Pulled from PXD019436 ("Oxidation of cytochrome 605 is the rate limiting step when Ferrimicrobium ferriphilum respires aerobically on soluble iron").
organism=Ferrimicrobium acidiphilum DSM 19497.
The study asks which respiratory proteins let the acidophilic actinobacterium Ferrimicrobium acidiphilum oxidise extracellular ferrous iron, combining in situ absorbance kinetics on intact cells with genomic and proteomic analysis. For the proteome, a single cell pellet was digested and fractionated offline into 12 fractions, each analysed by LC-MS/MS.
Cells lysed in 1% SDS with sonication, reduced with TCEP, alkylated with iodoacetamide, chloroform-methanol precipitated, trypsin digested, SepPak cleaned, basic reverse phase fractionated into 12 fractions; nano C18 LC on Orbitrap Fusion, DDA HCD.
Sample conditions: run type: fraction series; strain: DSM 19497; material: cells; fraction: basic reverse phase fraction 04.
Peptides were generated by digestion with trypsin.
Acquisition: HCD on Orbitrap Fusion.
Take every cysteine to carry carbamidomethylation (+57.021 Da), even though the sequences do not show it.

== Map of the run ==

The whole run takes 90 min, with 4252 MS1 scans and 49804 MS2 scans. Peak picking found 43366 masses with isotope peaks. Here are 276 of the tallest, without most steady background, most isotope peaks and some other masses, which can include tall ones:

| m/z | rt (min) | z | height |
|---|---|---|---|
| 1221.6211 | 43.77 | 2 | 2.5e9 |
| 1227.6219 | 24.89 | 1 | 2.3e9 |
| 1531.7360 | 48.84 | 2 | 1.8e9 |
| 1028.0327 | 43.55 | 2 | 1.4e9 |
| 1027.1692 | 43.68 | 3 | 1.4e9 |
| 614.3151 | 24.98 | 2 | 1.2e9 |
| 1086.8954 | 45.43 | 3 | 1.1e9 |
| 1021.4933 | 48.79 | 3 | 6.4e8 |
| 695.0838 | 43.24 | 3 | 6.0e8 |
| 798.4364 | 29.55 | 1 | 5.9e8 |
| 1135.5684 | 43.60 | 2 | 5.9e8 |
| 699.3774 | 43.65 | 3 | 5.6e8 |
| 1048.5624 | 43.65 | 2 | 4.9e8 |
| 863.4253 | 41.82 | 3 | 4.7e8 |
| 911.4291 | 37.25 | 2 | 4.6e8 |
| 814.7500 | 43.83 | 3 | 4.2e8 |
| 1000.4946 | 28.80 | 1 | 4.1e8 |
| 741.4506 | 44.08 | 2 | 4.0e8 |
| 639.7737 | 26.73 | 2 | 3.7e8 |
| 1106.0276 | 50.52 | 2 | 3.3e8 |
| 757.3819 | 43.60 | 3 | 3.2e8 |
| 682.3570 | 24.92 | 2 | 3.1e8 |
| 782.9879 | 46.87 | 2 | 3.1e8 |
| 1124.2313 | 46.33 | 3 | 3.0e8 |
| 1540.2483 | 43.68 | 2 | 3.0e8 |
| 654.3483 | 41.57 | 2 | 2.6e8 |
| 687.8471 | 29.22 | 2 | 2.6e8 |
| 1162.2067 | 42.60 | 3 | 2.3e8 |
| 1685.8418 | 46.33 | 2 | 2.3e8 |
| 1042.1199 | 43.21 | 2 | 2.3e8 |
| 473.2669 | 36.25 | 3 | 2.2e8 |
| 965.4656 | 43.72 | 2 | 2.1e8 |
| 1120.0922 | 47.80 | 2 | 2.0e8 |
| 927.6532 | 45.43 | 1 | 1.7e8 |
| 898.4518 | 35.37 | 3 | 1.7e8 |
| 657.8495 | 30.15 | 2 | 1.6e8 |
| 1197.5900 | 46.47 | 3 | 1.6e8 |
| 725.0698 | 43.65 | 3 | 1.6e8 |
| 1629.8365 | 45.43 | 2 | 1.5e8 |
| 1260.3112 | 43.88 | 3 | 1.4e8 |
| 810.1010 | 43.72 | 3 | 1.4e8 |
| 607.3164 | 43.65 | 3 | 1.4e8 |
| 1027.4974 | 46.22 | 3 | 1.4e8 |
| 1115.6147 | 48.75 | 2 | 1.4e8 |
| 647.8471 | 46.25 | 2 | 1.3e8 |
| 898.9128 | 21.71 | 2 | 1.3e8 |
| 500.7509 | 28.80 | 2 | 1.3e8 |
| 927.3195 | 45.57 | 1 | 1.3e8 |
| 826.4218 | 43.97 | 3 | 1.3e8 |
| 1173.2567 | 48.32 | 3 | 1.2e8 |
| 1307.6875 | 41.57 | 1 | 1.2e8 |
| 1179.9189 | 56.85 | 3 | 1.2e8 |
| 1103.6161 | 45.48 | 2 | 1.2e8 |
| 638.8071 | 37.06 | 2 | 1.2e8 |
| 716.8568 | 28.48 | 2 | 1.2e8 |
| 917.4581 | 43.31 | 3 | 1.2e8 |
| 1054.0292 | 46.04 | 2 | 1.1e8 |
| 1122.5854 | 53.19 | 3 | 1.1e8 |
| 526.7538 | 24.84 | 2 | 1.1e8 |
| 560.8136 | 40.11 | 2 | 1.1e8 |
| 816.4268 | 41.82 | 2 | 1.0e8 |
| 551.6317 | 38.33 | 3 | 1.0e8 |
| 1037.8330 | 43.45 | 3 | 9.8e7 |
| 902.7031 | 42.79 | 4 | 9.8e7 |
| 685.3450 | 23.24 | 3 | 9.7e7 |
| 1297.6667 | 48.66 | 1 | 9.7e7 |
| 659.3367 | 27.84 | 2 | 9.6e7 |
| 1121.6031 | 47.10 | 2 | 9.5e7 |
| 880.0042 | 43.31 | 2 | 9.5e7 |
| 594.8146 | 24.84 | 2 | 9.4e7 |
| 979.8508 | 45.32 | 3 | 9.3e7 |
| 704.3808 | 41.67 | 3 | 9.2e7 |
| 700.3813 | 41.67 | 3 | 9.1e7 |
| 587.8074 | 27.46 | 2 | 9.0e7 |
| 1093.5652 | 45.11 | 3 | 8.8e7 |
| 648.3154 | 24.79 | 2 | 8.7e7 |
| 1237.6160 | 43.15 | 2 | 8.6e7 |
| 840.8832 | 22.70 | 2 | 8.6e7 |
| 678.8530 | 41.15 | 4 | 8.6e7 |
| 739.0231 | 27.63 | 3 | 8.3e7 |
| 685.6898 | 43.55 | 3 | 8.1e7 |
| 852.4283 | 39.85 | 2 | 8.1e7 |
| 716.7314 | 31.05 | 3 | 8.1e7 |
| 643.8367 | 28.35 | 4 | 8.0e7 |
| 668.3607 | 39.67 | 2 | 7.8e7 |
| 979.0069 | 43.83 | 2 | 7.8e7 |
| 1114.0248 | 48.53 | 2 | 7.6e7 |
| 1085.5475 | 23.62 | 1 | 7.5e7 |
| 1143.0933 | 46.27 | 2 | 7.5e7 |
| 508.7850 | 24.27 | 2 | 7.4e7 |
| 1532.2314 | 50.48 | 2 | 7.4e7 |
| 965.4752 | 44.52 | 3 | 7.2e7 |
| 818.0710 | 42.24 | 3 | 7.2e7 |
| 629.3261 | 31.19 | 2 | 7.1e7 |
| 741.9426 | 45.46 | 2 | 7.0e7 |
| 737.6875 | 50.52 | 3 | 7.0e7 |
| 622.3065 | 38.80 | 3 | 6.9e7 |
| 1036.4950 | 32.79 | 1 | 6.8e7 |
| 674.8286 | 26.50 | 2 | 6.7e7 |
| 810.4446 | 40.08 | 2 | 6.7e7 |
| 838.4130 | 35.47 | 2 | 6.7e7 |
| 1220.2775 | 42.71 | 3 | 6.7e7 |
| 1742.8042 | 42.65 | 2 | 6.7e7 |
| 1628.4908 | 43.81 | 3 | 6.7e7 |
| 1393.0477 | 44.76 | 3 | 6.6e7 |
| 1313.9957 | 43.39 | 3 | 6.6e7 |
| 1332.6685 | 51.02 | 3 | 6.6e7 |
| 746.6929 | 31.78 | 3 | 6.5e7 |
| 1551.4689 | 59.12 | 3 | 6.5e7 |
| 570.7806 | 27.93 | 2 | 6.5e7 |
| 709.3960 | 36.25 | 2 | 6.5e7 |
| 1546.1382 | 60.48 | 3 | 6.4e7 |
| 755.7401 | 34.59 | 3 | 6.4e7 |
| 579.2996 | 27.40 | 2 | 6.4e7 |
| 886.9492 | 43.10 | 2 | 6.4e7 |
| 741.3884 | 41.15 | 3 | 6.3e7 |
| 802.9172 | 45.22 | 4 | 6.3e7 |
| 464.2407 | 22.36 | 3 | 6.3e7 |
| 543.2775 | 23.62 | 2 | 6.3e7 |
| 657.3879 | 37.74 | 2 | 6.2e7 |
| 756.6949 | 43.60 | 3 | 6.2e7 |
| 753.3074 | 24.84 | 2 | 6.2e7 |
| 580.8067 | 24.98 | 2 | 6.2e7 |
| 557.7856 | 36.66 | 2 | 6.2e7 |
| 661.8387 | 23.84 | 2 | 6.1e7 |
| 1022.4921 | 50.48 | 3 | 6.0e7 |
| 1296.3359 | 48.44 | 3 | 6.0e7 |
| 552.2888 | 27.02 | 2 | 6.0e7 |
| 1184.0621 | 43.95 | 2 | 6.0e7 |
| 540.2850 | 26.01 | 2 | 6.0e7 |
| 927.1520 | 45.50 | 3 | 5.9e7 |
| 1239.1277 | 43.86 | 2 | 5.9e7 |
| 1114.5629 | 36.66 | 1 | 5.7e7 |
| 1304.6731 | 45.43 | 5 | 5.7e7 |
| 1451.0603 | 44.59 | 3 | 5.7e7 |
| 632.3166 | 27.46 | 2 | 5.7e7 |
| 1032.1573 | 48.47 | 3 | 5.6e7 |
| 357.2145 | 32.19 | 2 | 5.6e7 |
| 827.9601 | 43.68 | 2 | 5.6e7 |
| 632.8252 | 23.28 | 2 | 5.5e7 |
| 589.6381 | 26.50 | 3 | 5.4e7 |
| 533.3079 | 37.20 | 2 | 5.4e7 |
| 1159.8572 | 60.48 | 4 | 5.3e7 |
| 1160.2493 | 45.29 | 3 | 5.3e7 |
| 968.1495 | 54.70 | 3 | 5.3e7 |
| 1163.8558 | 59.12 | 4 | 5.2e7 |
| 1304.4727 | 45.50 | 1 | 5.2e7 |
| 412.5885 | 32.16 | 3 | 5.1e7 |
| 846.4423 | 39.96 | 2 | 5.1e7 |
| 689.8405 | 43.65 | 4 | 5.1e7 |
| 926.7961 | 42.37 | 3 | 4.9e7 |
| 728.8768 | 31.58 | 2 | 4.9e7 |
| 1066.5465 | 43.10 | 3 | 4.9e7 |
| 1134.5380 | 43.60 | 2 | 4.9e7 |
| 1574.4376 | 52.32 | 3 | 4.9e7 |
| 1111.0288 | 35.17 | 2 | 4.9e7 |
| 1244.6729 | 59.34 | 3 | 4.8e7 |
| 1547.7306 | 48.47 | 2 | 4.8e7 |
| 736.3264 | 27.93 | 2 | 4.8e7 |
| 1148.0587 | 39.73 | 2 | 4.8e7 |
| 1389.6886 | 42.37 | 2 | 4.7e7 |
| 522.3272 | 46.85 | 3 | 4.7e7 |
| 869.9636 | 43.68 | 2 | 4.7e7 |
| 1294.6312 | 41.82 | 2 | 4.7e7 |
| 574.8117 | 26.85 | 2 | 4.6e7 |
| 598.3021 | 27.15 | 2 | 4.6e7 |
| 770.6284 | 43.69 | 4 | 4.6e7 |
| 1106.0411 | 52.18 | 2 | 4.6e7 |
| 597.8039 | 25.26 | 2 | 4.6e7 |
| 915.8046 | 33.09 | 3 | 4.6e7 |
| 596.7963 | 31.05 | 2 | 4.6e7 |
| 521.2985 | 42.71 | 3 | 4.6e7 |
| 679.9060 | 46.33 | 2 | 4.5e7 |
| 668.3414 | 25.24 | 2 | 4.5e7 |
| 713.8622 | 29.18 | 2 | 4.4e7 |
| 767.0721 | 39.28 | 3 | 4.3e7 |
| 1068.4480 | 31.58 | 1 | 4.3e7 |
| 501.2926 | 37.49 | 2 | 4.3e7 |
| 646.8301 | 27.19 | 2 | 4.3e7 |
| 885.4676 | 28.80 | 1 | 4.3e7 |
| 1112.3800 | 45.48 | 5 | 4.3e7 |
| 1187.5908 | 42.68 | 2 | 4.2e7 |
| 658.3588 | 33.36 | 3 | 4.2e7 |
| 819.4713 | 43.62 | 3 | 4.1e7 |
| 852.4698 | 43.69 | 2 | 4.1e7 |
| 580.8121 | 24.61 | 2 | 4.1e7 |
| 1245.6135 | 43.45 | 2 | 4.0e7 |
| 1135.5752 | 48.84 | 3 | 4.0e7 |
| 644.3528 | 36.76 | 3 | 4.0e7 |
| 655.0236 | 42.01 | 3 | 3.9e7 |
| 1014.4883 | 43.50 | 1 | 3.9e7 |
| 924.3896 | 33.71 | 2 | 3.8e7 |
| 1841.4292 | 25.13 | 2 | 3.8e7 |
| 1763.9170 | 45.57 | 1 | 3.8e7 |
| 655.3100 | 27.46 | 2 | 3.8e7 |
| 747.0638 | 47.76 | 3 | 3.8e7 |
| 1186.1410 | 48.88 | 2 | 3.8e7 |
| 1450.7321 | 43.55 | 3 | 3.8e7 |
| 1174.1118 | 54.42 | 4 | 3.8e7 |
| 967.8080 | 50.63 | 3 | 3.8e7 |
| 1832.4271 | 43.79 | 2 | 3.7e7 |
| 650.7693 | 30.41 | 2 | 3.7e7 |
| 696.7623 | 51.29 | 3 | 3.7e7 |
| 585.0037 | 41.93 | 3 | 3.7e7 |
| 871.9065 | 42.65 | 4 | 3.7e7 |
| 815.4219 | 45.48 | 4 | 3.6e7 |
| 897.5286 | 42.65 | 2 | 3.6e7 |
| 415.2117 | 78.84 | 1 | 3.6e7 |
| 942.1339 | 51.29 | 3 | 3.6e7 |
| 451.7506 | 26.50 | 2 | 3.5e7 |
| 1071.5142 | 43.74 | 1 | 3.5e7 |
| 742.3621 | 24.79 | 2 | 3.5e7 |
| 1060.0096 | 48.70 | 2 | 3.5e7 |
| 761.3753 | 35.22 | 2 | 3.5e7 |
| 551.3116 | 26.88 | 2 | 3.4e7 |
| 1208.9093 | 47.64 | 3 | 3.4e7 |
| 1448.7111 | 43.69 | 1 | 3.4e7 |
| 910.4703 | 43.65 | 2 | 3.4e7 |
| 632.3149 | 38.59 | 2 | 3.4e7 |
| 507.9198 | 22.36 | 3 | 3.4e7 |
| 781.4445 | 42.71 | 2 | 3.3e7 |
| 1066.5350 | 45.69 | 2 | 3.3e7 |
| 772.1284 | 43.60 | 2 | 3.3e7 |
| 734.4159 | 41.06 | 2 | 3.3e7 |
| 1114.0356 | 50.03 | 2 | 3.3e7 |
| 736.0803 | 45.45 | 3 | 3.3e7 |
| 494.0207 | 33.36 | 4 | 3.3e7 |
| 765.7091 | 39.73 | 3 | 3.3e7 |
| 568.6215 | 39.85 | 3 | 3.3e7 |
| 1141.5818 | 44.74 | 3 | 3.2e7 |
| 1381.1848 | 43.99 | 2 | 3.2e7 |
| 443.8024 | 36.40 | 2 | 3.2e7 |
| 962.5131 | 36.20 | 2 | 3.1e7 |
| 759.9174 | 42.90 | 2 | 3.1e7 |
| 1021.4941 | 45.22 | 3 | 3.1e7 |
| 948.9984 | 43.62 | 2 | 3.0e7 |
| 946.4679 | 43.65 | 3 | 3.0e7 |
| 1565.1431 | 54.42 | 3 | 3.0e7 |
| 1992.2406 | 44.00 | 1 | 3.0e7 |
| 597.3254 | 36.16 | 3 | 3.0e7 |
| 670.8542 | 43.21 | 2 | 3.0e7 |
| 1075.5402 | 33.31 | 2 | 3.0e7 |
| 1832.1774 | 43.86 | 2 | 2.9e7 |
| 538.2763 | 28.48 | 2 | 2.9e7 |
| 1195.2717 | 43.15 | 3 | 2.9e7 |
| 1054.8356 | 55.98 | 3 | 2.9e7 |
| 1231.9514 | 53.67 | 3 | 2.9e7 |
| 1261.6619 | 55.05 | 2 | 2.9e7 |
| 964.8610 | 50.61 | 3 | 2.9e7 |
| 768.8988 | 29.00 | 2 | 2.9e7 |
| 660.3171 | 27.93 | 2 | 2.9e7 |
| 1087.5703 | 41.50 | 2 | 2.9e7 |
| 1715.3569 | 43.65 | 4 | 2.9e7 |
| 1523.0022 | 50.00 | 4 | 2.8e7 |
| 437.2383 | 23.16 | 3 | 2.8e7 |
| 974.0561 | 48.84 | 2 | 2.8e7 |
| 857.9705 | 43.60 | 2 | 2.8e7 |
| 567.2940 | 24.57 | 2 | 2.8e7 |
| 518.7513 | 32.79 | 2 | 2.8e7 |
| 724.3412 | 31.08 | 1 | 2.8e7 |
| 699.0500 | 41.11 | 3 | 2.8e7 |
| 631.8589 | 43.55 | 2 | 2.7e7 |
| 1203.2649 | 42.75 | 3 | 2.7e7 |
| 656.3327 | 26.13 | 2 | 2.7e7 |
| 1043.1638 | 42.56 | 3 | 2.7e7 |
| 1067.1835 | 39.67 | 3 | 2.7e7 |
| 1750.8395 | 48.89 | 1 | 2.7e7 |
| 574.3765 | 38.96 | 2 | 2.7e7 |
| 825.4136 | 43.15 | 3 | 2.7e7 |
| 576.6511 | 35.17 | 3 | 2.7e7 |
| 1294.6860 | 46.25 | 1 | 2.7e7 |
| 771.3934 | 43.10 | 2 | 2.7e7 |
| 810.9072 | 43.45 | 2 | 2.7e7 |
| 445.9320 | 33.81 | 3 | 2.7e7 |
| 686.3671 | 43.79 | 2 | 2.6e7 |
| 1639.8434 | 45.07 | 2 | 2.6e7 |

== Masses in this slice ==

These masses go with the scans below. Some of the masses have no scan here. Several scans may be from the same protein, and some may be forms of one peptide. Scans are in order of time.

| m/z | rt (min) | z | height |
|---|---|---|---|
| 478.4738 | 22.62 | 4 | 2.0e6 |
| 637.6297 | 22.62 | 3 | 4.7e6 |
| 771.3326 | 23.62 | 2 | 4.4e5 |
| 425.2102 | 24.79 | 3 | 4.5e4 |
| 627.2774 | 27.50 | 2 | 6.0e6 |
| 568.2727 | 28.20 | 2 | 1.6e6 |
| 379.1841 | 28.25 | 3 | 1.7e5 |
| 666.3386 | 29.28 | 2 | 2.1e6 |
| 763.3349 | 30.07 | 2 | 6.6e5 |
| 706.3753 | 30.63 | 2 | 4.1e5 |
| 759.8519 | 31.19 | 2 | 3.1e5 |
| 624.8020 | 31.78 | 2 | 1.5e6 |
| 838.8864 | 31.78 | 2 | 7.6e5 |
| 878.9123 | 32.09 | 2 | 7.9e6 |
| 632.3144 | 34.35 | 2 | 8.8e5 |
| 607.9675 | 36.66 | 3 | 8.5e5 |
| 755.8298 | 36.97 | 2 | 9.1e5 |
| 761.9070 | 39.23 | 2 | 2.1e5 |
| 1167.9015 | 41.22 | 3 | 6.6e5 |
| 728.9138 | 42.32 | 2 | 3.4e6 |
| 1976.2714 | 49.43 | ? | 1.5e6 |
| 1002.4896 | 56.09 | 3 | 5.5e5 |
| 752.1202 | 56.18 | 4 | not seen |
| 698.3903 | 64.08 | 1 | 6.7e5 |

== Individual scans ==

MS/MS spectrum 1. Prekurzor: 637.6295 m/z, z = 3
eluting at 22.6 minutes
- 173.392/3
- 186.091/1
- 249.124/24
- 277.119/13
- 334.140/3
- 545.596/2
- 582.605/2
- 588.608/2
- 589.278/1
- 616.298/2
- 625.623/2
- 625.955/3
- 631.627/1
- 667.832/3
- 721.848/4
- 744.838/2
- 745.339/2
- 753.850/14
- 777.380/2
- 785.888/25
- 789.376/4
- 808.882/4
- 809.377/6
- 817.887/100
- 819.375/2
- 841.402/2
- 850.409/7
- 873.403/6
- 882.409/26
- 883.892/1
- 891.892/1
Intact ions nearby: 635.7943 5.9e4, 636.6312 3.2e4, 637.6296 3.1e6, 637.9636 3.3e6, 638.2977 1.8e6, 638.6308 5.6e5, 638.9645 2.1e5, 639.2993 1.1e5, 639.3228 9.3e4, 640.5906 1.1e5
Peptide call: FEGAGDEEMRRPLM[Oxidation]EK - 65%; or FEGAGDEEM[Oxidation]RRPLMEK - 25%
Too few site-determining ions to place the modification firmly.
Source protein: Cytochrome bc1 complex Rieske iron-sulfur subunit (aioB, A0A0D8FXA0)
Fragment annotation, taking the likeliest candidate:
249.12  a2
277.12  b2
334.14  b3
545.60  y14^3+
588.61  y15^3+
616.30  y5-17
631.63  parent-18^3+
667.83  y10^2+
745.34  y12-17^2+
753.85  y12^2+
785.89  y14-64^2+
789.38  y13^2+
808.88  y14-18^2+
809.38  y14-18^2+ isotope
817.89  y14^2+
850.41  y15-64^2+
873.40  y15-18^2+
882.41  y15^2+

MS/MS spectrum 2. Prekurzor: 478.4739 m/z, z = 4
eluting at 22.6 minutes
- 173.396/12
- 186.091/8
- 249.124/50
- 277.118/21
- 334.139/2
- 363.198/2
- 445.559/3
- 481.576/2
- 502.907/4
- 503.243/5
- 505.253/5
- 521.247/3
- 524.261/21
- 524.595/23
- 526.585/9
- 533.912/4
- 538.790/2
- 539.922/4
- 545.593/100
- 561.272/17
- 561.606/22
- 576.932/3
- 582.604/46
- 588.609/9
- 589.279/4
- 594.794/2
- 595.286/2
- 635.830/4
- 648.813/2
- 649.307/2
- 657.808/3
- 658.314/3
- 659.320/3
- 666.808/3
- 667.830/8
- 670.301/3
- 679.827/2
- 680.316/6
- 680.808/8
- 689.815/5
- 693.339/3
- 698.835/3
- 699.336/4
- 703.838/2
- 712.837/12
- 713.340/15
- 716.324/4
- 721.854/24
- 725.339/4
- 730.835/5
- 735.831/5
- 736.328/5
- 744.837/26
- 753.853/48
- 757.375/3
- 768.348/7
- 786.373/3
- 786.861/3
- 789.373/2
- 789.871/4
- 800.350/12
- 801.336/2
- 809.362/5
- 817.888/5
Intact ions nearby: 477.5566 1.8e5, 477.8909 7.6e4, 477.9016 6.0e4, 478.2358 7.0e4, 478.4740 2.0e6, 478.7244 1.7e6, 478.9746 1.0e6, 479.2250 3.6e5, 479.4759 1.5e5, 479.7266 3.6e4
Peptide call: FEGAGDEEMRRPLM[Oxidation]EK - 70%; or FEGAGDEEM[Oxidation]RRPLMEK - 10%
Too few site-determining ions to place the modification firmly.
Source protein: Cytochrome bc1 complex Rieske iron-sulfur subunit (aioB, A0A0D8FXA0), if the peptide is right
Fragment annotation, taking the likeliest candidate:
249.12  a2
277.12  b2
334.14  b3
445.56  y10^3+
502.91  y12^3+
503.24  y12^3+ isotope
526.59  y13^3+
538.79  y8^2+
545.59  y14^3+
588.61  y15^3+
594.79  y9-17^2+
635.83  y10-64^2+
659.32  y10-17^2+
667.83  y10^2+
721.85  y12-64^2+
725.34  y11^2+
736.33  b13-17^2+
753.85  y12^2+
757.38  y13-64^2+
789.37  y13^2+
789.87  y13^2+ isotope
809.36  b14-18^2+
817.89  y14^2+

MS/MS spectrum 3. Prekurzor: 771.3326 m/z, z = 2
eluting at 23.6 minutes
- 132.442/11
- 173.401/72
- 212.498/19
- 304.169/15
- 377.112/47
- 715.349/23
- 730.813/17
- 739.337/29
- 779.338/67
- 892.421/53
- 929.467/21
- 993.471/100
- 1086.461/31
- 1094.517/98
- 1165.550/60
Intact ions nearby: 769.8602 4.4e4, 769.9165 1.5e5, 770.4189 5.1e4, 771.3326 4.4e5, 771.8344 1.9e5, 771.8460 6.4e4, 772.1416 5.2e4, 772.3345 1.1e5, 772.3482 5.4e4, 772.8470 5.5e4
Peptide call: DNM[Oxidation]ATTLDDM[Oxidation]VQR - 90%
Source protein: Protein translocase subunit SecA (secA, A0A0D8FVV7)
Fragment annotation:
377.11  b3
739.34  parent-64^2+
779.34  y6
892.42  y7
929.47  y8-64
993.47  y8
1094.52  y9
1165.55  y10

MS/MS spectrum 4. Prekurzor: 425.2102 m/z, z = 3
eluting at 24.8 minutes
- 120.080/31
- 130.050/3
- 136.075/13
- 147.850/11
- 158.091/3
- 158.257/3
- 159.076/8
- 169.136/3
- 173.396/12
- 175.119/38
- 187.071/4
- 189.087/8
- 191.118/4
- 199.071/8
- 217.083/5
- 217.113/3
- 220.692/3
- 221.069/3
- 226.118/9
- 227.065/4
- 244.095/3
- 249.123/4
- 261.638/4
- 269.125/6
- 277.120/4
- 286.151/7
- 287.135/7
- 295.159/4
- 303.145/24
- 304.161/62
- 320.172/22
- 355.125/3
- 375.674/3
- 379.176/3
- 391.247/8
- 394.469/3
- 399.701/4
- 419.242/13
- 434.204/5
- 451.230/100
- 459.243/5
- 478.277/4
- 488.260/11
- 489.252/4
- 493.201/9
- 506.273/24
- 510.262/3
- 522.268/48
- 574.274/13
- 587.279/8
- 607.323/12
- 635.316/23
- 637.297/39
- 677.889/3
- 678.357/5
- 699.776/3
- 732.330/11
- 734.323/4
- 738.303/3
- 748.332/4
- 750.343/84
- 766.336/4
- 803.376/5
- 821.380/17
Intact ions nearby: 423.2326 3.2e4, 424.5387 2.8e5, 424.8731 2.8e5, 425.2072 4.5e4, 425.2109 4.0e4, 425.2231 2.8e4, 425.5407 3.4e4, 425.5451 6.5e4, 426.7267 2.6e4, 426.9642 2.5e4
Peptide call: YRVSEDAFER picked at isotope +2 - 90%
Source protein: S-adenosylmethionine:tRNA ribosyltransferase-isomerase (queA, A0A0D8FXP3)
Fragment annotation:
120.08  imm(F)
136.08  imm(Y)
158.09  y1-17
159.08  internal-DA-28
175.12  y1
187.07  internal-DA
189.09  internal-SE-28
199.07  internal-SE-18
217.08  internal-SE
217.11  y3-18^2+
226.12  y3^2+
249.12  internal-FE-28
261.64  y4^2+
277.12  internal-FE
286.15  y2-18
287.14  y2-17
303.15  b2-17
304.16  y2
320.17  b2
375.67  b6^2+
391.25  a3
419.24  b3
434.20  y3-17
451.23  y3
478.28  a4
488.26  b4-18
506.27  b4
522.27  y4
607.32  a5
635.32  b5
637.30  y5
732.33  b6-18
748.33  y6-18
750.34  b6
766.34  y6
803.38  b7-18
821.38  b7

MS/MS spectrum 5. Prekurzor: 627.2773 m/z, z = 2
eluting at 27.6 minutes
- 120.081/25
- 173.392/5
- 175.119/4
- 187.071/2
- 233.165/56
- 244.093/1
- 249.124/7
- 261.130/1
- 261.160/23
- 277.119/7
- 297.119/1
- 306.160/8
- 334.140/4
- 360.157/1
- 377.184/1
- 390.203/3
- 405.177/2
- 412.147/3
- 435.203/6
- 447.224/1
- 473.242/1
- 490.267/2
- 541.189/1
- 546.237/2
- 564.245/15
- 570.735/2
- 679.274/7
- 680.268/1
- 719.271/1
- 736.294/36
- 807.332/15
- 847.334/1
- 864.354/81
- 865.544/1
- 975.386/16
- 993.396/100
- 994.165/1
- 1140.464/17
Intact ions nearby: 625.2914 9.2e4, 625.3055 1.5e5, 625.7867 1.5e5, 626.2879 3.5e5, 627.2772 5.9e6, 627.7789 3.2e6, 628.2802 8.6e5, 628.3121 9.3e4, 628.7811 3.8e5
Peptide call: LFEGAGDEEMR - 99%
Source protein: Cytochrome bc1 complex Rieske iron-sulfur subunit (aioB, A0A0D8FXA0)
Fragment annotation:
120.08  imm(F)
175.12  y1
187.07  internal-EG
233.17  a2
244.09  internal-AGD
249.12  internal-FE-28
261.16  b2
277.12  internal-FE
306.16  y2
334.14  internal-FEG
390.20  b3
405.18  internal-FEGA
435.20  y3
447.22  b4
546.24  y4-18
564.25  y4
570.74  y10^2+
679.27  y5
719.27  y6-17
736.29  y6
807.33  y7
847.33  y8-17
864.35  y8
975.39  y9-18
993.40  y9
1140.46  y10

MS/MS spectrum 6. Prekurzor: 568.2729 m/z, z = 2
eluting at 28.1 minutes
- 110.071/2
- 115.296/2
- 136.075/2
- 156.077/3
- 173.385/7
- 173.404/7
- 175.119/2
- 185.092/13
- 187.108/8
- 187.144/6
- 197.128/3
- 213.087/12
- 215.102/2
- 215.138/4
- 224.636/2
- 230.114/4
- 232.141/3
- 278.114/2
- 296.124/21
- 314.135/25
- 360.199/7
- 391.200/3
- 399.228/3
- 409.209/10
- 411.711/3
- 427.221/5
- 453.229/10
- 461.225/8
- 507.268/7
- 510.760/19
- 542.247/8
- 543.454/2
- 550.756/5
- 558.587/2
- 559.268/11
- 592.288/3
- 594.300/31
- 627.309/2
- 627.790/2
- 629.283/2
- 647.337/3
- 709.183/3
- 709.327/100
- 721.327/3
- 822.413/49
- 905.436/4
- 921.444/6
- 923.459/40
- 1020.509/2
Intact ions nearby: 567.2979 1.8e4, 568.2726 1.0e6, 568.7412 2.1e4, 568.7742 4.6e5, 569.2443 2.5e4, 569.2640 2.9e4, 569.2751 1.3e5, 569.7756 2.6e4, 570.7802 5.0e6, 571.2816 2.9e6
Peptide call: DPTLDSFQGR - 99%
Source protein: 6-phosphogluconate dehydrogenase, NADP(+)-dependent, decarboxylating (gndA, A0A0D8FRN7)
Fragment annotation:
175.12  y1
185.09  a2
187.14  internal-TL-28
197.13  internal-TL-18
213.09  b2
215.14  internal-TL
232.14  y2
296.12  b3-18
314.14  b3
360.20  y3
409.21  b4-18
411.71  y7^2+
427.22  b4
453.23  y8-18^2+
507.27  y4
510.76  y9^2+
542.25  b5
559.27  parent-18^2+
594.30  y5
629.28  b6
709.33  y6
822.41  y7
923.46  y8
1020.51  y9

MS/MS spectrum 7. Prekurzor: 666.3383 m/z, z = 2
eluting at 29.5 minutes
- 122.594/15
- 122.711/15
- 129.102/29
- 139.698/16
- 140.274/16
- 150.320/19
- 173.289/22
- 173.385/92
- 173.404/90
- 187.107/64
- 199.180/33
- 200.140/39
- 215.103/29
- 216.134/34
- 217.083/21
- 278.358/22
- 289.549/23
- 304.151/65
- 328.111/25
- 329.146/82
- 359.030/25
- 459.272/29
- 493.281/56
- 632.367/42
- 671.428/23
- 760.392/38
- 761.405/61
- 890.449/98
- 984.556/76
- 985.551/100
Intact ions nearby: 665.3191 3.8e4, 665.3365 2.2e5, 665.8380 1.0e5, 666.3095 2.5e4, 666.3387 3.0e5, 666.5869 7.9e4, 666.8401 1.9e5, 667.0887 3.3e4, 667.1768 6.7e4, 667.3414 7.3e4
Peptide call: DVNIEEISKPTS - 99%
Source protein: Protein often found in actinomycetes clustered with signal peptidase and/or RNaseHII (FEAC_07580, A0A0D8FWM6)
Fragment annotation:
187.11  a2
215.10  b2
304.15  y3
329.15  b3
632.37  y6
761.41  y7
890.45  y8

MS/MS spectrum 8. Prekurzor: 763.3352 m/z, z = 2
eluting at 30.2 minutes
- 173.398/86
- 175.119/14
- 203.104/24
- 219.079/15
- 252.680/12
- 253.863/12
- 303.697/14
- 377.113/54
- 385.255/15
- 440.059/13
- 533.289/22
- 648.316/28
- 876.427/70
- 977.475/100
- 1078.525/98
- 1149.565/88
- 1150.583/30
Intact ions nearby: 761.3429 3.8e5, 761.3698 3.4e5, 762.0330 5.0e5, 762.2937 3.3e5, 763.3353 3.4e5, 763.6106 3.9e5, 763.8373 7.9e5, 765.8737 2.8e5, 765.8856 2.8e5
Against scan 3, the neutral mass is about 15.99 Da lighter. Recurring here: that scan's b3. Shifted by that mass: scan 3's y7 to 876.43, y8 to 977.48, y9 to 1078.53, y10 to 1149.57.
Peptide call: DNM[Oxidation]ATTLDDMVQR - 99%
Source protein: Protein translocase subunit SecA (secA, A0A0D8FVV7)
Fragment annotation:
175.12  y1
203.10  internal-TT
219.08  internal-M[Oxidation]A
377.11  b3
533.29  y4
648.32  y5
876.43  y7
977.48  y8
1078.53  y9
1149.57  y10

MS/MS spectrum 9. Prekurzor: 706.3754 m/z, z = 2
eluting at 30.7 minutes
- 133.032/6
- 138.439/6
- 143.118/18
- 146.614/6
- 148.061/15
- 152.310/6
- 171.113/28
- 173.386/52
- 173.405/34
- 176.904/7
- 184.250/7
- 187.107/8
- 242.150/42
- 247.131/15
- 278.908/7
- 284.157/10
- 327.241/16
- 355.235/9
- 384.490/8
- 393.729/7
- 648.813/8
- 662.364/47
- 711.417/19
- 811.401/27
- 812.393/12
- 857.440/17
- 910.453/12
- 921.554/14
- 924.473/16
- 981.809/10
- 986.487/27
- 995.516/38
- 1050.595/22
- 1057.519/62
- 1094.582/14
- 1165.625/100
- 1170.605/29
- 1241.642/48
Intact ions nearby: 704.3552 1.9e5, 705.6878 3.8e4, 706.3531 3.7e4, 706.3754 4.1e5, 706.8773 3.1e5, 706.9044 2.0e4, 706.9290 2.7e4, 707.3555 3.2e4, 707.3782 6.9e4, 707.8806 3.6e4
Peptide call: AVALAERPIEDVE - 99%
Source protein: Protein translocase subunit SecA (secA, A0A0D8FVV7)
Fragment annotation:
143.12  a2
148.06  y1
171.11  b2
242.15  b3
247.13  y2
327.24  a4
355.24  b4
711.42  b7
857.44  y7
921.55  b9
986.49  y8
1050.60  b10
1057.52  y9
1165.63  b11
1170.61  y10
1241.64  y11

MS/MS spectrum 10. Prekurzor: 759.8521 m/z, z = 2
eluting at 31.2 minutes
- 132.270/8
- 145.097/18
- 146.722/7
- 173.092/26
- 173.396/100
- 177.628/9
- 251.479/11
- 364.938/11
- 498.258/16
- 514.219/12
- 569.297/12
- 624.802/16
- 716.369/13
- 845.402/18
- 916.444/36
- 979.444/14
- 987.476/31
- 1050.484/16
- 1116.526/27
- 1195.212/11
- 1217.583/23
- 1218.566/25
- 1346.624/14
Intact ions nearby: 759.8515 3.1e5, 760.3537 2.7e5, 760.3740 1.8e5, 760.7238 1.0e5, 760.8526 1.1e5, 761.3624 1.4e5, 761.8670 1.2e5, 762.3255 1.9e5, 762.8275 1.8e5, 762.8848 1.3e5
Peptide call: TAETEAAEFASTYK - 99%
Source protein: Protein translocase subunit SecA (secA, A0A0D8FVV7)
Fragment annotation:
145.10  a2
173.09  b2
498.26  y4
514.22  b5-18
569.30  y5
716.37  y6
845.40  y7
916.44  y8
987.48  y9
1116.53  y10
1217.58  y11
1346.62  y12

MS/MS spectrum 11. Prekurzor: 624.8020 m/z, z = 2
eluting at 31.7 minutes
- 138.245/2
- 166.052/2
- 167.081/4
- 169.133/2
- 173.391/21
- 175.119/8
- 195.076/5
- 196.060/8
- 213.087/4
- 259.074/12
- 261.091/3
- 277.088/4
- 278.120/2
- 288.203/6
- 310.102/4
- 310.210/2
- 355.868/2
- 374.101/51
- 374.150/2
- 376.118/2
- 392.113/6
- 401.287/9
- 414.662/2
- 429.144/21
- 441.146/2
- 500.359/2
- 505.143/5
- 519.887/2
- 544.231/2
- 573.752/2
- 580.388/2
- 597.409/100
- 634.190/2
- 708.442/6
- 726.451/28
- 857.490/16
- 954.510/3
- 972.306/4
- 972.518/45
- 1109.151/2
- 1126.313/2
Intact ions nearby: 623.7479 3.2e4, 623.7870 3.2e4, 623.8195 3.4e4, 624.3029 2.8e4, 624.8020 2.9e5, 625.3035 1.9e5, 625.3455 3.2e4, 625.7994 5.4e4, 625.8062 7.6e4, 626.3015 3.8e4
Peptide call: EM[Oxidation]DMEPVLIR - 99%
Source protein: Teichoic acids export ATP-binding protein TagH (tagH, A0A0D8FVE7)
Fragment annotation:
175.12  y1
213.09  b2-64
259.07  b2-18
261.09  internal-ME
277.09  b2
288.20  y2
374.10  b3-18
376.12  internal-DME
392.11  b3
401.29  y3
500.36  y4
505.14  b4-18
597.41  y5
634.19  b5-18
708.44  y6-18
726.45  y6
857.49  y7
954.51  y8-18
972.52  y8

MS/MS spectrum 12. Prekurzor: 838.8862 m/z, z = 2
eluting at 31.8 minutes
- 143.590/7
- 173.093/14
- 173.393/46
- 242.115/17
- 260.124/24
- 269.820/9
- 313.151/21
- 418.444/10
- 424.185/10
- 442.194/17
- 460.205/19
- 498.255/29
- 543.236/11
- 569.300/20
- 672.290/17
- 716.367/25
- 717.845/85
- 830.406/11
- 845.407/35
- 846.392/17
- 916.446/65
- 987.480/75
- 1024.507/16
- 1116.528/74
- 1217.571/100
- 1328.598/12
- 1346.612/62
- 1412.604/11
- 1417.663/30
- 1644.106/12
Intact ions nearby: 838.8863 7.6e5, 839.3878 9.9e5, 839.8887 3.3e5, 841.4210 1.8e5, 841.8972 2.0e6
Relative to scan 10, this peptide measures about 158.07 Da heavier. Shared peaks include scan 10's y5, y6, y7, y8, y9, y10, y11 and y12.
Peptide call: TGTAETEAAEFASTYK - 99%
Source protein: Protein translocase subunit SecA (secA, A0A0D8FVV7)
Fragment annotation:
173.09  internal-TA
242.12  b3-18
260.12  b3
313.15  b4-18
442.19  b5-18
460.21  b5
498.26  y4
543.24  b6-18
569.30  y5
672.29  b7-18
716.37  y6
845.41  y7
916.45  y8
987.48  y9
1116.53  y10
1217.57  y11
1328.60  y12-18
1346.61  y12
1417.66  y13

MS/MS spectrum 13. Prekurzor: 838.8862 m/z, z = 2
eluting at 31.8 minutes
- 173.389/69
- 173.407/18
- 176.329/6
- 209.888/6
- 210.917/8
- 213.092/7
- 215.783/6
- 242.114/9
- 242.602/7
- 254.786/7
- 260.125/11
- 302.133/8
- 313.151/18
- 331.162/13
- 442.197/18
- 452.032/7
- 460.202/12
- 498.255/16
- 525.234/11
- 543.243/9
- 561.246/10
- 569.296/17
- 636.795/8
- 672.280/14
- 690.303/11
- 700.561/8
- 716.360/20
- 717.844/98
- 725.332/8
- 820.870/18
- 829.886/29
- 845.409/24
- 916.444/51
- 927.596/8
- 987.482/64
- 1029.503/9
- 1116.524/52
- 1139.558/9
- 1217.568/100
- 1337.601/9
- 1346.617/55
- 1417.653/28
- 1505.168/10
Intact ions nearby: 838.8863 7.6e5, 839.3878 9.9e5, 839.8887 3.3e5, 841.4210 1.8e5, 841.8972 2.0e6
Same precursor as scan 12 and at about the same time. Shared peaks include that scan's y6, y7, y8, y9, y10, y11, y12 and y13.
Peptide call: TGTAETEAAEFASTYK - 99%
Source protein: Protein translocase subunit SecA (secA, A0A0D8FVV7)
Fragment annotation:
242.11  b3-18
260.13  b3
302.13  internal-TAE
313.15  b4-18
331.16  b4
442.20  b5-18
460.20  b5
498.26  y4
543.24  b6-18
561.25  b6
569.30  y5
672.28  b7-18
690.30  b7
716.36  y6
829.89  parent-18^2+
845.41  y7
916.44  y8
987.48  y9
1116.52  y10
1217.57  y11
1346.62  y12
1417.65  y13

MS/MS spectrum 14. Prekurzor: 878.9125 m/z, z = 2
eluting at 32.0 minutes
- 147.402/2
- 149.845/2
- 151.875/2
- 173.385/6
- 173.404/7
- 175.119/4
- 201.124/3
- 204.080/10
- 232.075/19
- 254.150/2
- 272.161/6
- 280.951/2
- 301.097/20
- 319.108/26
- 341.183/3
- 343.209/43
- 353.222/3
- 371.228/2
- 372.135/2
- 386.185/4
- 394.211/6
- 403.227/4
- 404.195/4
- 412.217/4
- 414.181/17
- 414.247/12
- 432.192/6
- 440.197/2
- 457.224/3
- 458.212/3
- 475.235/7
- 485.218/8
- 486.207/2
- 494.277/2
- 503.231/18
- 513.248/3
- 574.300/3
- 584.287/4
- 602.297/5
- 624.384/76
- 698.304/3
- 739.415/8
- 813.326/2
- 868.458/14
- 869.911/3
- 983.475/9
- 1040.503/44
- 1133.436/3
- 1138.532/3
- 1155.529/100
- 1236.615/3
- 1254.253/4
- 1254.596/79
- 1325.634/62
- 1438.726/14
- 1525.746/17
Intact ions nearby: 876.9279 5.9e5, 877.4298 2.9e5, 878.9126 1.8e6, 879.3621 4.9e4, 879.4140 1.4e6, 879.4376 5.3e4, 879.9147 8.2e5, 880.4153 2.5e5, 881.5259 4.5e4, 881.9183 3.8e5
Peptide call: CASLAVDGDEDPLAPAR - 99%
Source protein: Protein translocase subunit SecA (secA, A0A0D8FVV7)
Fragment annotation:
175.12  y1
201.12  internal-SL
204.08  a2
232.08  b2
254.15  internal-ASL-18
272.16  internal-ASL
301.10  b3-18
319.11  b3
343.21  y3
371.23  internal-SLAV
404.20  a4
414.18  b4-18
414.25  y4
432.19  b4
475.24  a5
485.22  b5-18
503.23  b5
574.30  a6
584.29  b6-18
602.30  b6
624.38  y6
739.42  y7
868.46  y8
869.91  parent-18^2+
983.48  y9
1040.50  y10
1133.44  b11
1155.53  y11
1254.60  y12
1325.63  y13
1438.73  y14
1525.75  y15

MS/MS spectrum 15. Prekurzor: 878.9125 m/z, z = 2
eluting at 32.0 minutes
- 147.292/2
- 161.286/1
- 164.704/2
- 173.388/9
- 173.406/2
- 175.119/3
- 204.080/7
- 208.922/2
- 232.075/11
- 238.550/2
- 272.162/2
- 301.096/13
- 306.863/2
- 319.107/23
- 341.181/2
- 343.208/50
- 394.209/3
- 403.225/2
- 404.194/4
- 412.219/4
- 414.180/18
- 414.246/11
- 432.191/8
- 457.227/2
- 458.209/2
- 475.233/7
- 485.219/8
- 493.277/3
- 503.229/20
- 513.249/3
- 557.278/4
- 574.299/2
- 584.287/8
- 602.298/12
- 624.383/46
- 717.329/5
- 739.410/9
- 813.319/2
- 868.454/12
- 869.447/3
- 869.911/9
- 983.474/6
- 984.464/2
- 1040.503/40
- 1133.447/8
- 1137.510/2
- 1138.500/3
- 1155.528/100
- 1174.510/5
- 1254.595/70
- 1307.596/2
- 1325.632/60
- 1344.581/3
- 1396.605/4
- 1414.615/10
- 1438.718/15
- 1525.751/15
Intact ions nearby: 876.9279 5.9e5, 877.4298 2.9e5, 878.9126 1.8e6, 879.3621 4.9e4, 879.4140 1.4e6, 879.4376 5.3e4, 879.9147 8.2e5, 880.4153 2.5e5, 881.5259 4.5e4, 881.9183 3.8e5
Same precursor as scan 14 and at about the same time. Recurring here: scan 14's y8, y9, y10, y11, y12, y13, y14 and y15.
Peptide call: CASLAVDGDEDPLAPAR - 99%
Source protein: Protein translocase subunit SecA (secA, A0A0D8FVV7)
Fragment annotation:
175.12  y1
204.08  a2
232.08  b2
272.16  internal-ASL
301.10  b3-18
319.11  b3
343.21  y3
404.19  a4
414.18  b4-18
414.25  y4
432.19  b4
475.23  a5
485.22  b5-18
503.23  b5
574.30  a6
584.29  b6-18
602.30  b6
624.38  y6
717.33  b7
739.41  y7
868.45  y8
869.91  parent-18^2+
983.47  y9
1040.50  y10
1133.45  b11
1137.51  y11-18
1138.50  y11-17
1155.53  y11
1254.60  y12
1325.63  y13
1396.61  b14-18
1414.62  b14
1438.72  y14
1525.75  y15

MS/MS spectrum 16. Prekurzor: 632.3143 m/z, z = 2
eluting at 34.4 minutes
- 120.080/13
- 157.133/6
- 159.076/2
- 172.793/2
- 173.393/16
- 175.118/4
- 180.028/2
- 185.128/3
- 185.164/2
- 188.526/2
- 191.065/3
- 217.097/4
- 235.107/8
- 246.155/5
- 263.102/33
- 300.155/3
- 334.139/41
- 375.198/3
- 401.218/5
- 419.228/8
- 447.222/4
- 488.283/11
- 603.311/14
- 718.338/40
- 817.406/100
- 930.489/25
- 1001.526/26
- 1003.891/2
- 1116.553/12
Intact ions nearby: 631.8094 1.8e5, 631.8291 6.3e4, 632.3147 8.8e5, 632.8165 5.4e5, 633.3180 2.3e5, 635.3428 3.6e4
Peptide call: FN[Deamidated]AIVDDIEAR - 99%
Source protein: Protein translocase subunit SecA (secA, A0A0D8FVV7)
Fragment annotation:
120.08  imm(F)
157.13  internal-AI-28
175.12  y1
185.13  internal-AI
235.11  a2
246.16  y2
263.10  b2
300.16  internal-N[Deamidated]AI
334.14  b3
375.20  y3
419.23  a4
447.22  b4
488.28  y4
603.31  y5
718.34  y6
817.41  y7
930.49  y8
1001.53  y9
1116.55  y10

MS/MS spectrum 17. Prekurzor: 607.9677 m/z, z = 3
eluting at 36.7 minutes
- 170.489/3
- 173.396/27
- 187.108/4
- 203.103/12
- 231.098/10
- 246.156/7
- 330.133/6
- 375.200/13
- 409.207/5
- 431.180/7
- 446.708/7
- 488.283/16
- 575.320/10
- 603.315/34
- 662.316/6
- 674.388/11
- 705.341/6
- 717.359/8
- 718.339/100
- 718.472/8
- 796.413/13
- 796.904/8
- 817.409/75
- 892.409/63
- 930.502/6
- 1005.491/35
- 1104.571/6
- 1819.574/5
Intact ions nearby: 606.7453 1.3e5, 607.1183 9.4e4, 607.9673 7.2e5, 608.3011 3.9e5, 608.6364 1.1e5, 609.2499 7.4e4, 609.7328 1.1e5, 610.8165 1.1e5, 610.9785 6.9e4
Relative to scan 16, this peptide measures about 558.27 Da heavier. Recurring here: that scan's y2, y3, y4, y5, y6, y7 and y8. Moved by the same mass: that scan's b3 to 892.41 (b8 here), b4 to 1005.49 (b9 here).
Peptide call: TEEAKFN[Deamidated]AIVDDIEAR - 90%
Source protein: Protein translocase subunit SecA (secA, A0A0D8FVV7)
Fragment annotation:
203.10  a2
231.10  b2
246.16  y2
330.13  internal-EEA
375.20  y3
409.21  y7^2+
431.18  b4
446.71  b8^2+
488.28  y4
603.32  y5
718.34  y6
796.41  y14^2+
817.41  y7
892.41  b8
930.50  y8
1005.49  b9
1104.57  b10

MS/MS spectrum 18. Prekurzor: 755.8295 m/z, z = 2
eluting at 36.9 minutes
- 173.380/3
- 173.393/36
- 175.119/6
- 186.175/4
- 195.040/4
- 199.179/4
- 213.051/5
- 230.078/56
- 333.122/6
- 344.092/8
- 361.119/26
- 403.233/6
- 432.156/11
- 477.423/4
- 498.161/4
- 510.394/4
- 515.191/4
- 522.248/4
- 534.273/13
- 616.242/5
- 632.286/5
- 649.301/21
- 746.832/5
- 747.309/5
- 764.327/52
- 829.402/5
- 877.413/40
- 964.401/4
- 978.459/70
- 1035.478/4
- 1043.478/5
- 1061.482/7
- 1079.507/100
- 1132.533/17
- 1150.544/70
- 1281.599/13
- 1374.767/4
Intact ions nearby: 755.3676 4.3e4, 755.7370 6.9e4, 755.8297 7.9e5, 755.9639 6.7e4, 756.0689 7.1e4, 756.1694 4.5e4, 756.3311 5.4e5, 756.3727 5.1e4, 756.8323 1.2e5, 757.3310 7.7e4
Peptide call: DNMATTLDDMVQ[Deamidated]R - 98%
Source protein: Protein translocase subunit SecA (secA, A0A0D8FVV7)
Fragment annotation:
175.12  y1
213.05  b2-17
230.08  b2
333.12  a3
344.09  b3-17
361.12  b3
403.23  y3
432.16  b4
515.19  b5-18
534.27  y4
616.24  b6-18
632.29  y11-18^2+
649.30  y5
746.83  parent-18^2+
764.33  y6
877.41  y7
978.46  y8
1079.51  y9
1132.53  y10-18
1150.54  y10

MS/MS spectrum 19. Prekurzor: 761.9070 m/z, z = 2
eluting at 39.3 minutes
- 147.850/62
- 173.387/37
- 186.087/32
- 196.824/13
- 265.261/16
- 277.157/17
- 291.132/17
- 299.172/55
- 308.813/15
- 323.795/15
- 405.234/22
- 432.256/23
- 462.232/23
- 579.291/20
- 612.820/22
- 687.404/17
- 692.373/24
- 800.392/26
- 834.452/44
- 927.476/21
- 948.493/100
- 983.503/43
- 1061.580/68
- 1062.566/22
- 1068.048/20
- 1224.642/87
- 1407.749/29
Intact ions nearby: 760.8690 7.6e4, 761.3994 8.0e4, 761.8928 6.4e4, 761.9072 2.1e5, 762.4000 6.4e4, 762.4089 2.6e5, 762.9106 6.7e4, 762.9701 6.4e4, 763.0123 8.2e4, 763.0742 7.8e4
Peptide call: ANIYLNAALM[Oxidation]GLSR - 99%
Source protein: Teichoic acids export ATP-binding protein TagH (tagH, A0A0D8FVE7)
Fragment annotation:
186.09  b2
277.16  internal-IY
299.17  b3
432.26  y4
462.23  b4
579.29  y5
612.82  y11^2+
692.37  y6
834.45  y8
948.49  y9
1061.58  y10
1224.64  y11

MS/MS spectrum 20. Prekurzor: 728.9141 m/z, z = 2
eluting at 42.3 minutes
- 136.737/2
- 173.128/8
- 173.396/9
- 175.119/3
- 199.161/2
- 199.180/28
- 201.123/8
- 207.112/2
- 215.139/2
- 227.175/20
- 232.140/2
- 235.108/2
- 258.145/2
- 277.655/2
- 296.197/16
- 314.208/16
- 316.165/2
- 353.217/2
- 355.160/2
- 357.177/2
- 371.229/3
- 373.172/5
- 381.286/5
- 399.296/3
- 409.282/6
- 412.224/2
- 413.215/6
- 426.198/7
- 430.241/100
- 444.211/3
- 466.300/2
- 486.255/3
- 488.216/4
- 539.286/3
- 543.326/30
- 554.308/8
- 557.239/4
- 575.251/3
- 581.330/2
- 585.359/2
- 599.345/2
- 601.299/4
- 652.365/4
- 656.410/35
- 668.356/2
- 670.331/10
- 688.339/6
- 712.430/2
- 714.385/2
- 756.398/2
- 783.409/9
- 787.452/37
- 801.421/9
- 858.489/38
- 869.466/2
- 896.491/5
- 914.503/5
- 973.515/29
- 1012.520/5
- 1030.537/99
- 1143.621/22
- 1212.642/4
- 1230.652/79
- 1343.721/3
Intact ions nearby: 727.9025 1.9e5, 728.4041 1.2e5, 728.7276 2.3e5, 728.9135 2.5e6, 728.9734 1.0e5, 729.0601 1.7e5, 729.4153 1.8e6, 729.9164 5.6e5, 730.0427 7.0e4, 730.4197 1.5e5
Peptide call: LLSLGDAMLIPTGR - 99%
Source protein: S-adenosylmethionine:tRNA ribosyltransferase-isomerase (queA, A0A0D8FXP3)
Fragment annotation:
173.13  internal-LS-28
175.12  y1
199.18  a2
201.12  internal-LS
227.18  b2
232.14  y2
258.15  internal-SLG
296.20  b3-18
314.21  b3
316.17  y3-17
357.18  internal-LGDA
371.23  internal-LSLG
373.17  internal-SLGD
409.28  b4-18
413.22  y4-17
430.24  y4
466.30  b5-18
543.33  y5
581.33  b6-18
599.35  b6
652.37  b7-18
656.41  y6
783.41  b8-18
787.45  y7
801.42  b8
858.49  y8
896.49  b9-18
914.50  b9
973.52  y9
1012.52  y10-18
1030.54  y10
1143.62  y11
1212.64  y12-18
1230.65  y12

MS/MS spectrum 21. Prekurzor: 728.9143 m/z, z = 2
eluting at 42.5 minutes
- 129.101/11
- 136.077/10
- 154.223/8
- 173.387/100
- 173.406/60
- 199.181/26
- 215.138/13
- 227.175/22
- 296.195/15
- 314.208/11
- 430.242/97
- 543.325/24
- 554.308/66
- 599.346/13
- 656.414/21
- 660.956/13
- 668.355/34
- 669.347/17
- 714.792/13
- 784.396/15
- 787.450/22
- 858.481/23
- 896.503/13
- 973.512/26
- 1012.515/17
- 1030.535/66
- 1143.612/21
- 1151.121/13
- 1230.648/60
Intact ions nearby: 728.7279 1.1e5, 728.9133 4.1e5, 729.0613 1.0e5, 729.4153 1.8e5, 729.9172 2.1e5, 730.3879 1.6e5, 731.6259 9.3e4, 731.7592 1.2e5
The same precursor as scan 20 and at about the same time. Shared peaks include that scan's y5, y6, y7, y8, y9, y10, y11 and y12.
Peptide call: LLSLGDAMLIPTGR - 99%
Source protein: S-adenosylmethionine:tRNA ribosyltransferase-isomerase (queA, A0A0D8FXP3)
Fragment annotation:
199.18  a2
227.18  b2
296.20  b3-18
314.21  b3
430.24  y4
543.33  y5
599.35  b6
656.41  y6
787.45  y7
858.48  y8
896.50  b9-18
973.51  y9
1012.52  y10-18
1030.54  y10
1143.61  y11
1230.65  y12

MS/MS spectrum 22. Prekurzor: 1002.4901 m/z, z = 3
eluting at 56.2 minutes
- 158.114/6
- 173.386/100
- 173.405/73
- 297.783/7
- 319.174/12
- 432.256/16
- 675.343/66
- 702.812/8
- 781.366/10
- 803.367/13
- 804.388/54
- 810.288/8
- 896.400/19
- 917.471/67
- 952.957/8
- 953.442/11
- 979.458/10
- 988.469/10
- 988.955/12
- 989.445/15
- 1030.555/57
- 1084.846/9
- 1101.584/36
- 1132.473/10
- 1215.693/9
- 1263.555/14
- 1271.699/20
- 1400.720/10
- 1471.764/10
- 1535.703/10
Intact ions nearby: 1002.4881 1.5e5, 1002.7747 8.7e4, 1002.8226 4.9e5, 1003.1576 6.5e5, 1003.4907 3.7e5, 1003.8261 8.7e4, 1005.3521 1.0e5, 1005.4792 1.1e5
Peptide call: MVHNGIEYGMMASLAEGLAILEGADIGSR - 99%
Source protein: 6-phosphogluconate dehydrogenase, NADP(+)-dependent, decarboxylating (gndA, A0A0D8FRN7)
Fragment annotation:
319.17  y3
432.26  y4
675.34  y7
781.37  b7
803.37  b15^2+
804.39  y8
896.40  b17^2+
917.47  y9
952.96  b18^2+
979.46  b19-18^2+
988.47  b19^2+
1030.56  y10
1101.58  y11
1263.56  b11
1271.70  y13
1400.72  y14
1471.76  y15

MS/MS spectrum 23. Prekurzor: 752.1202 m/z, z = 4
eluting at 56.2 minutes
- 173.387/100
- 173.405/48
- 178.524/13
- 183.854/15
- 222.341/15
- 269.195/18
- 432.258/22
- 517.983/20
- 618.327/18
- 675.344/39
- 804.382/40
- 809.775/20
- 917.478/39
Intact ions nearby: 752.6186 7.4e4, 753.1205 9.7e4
Same neutral mass as scan 22, at another charge and at about the same time. Shared peaks include scan 22's y4, y7, y8 and y9.
Peptide call: MVHNGIEYGMMASLAEGLAILEGADIGSR - 60%
Source protein: 6-phosphogluconate dehydrogenase, NADP(+)-dependent, decarboxylating (gndA, A0A0D8FRN7), if the peptide is right
Fragment annotation:
432.26  y4
618.33  y6
675.34  y7
804.38  y8
917.48  y9

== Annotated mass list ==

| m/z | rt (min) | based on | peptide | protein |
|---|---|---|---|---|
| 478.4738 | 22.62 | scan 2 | FEGAGDEEMRRPLM[Oxidation]EK (uncertain) | aioB, if the peptide is right |
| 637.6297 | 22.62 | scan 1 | FEGAGDEEMRRPLM[Oxidation]EK (site uncertain) | aioB |
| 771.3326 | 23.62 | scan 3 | DNM[Oxidation]ATTLDDM[Oxidation]VQR | secA |
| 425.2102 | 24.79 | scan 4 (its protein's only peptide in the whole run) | YRVSEDAFER picked at isotope +2 | queA (rests on one peptide) |
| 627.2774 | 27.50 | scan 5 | LFEGAGDEEMR | aioB |
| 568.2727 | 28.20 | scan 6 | DPTLDSFQGR | gndA |
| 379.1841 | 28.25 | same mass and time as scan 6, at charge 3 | DPTLDSFQGR | gndA |
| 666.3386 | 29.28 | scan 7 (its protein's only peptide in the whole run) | DVNIEEISKPTS | Protein often found in actinomycetes clustered with signal peptidase and/or RNaseHII (A0A0D8FWM6) (rests on one peptide) |
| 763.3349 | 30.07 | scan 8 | DNM[Oxidation]ATTLDDMVQR | secA |
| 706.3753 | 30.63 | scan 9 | AVALAERPIEDVE | secA |
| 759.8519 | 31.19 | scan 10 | TAETEAAEFASTYK | secA |
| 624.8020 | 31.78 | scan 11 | EM[Oxidation]DMEPVLIR | tagH |
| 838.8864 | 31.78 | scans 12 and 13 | TGTAETEAAEFASTYK | secA |
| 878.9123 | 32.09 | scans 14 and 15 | CASLAVDGDEDPLAPAR | secA |
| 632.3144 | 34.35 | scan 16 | FN[Deamidated]AIVDDIEAR | secA |
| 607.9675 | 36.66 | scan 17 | TEEAKFN[Deamidated]AIVDDIEAR | secA |
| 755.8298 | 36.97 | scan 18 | DNMATTLDDMVQ[Deamidated]R | secA |
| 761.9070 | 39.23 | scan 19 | ANIYLNAALM[Oxidation]GLSR | tagH |
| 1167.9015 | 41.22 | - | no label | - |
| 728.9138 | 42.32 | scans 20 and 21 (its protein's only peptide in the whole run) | LLSLGDAMLIPTGR | queA (rests on one peptide) |
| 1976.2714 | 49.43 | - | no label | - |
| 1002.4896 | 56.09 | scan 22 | MVHNGIEYGMMASLAEGLAILEGADIGSR | gndA |
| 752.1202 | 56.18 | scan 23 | MVHNGIEYGMMASLAEGLAILEGADIGSR (uncertain) | gndA, if the peptide is right |
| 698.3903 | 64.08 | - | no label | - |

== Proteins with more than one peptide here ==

- Scans 1 and 5: 2 peptides of Cytochrome bc1 complex Rieske iron-sulfur subunit (aioB, A0A0D8FXA0). These scans cover residues 6-22 of its 298 residues. Scan 2 may belong here too.
- Scans 3, 8, 9, 10, 12, 13, 14, 15, 16, 17 and 18: 7 peptides of Protein translocase subunit SecA (secA, A0A0D8FVV7). These scans cover residues 188-200, 372-387, 411-426, 741-757 and 867-879 of its 912 residues.
- Scans 4, 20 and 21: 2 peptides of S-adenosylmethionine:tRNA ribosyltransferase-isomerase (queA, A0A0D8FXP3). These scans cover residues 231-240 and 324-337 of its 354 residues.
- Scans 6 and 22: 2 peptides of 6-phosphogluconate dehydrogenase, NADP(+)-dependent, decarboxylating (gndA, A0A0D8FRN7). These scans cover residues 188-216 and 267-276 of its 337 residues. Scan 23 may belong here too.
- Scans 11 and 19: 2 peptides of Teichoic acids export ATP-binding protein TagH (tagH, A0A0D8FVE7). These scans cover residues 107-120 and 327-336 of its 409 residues.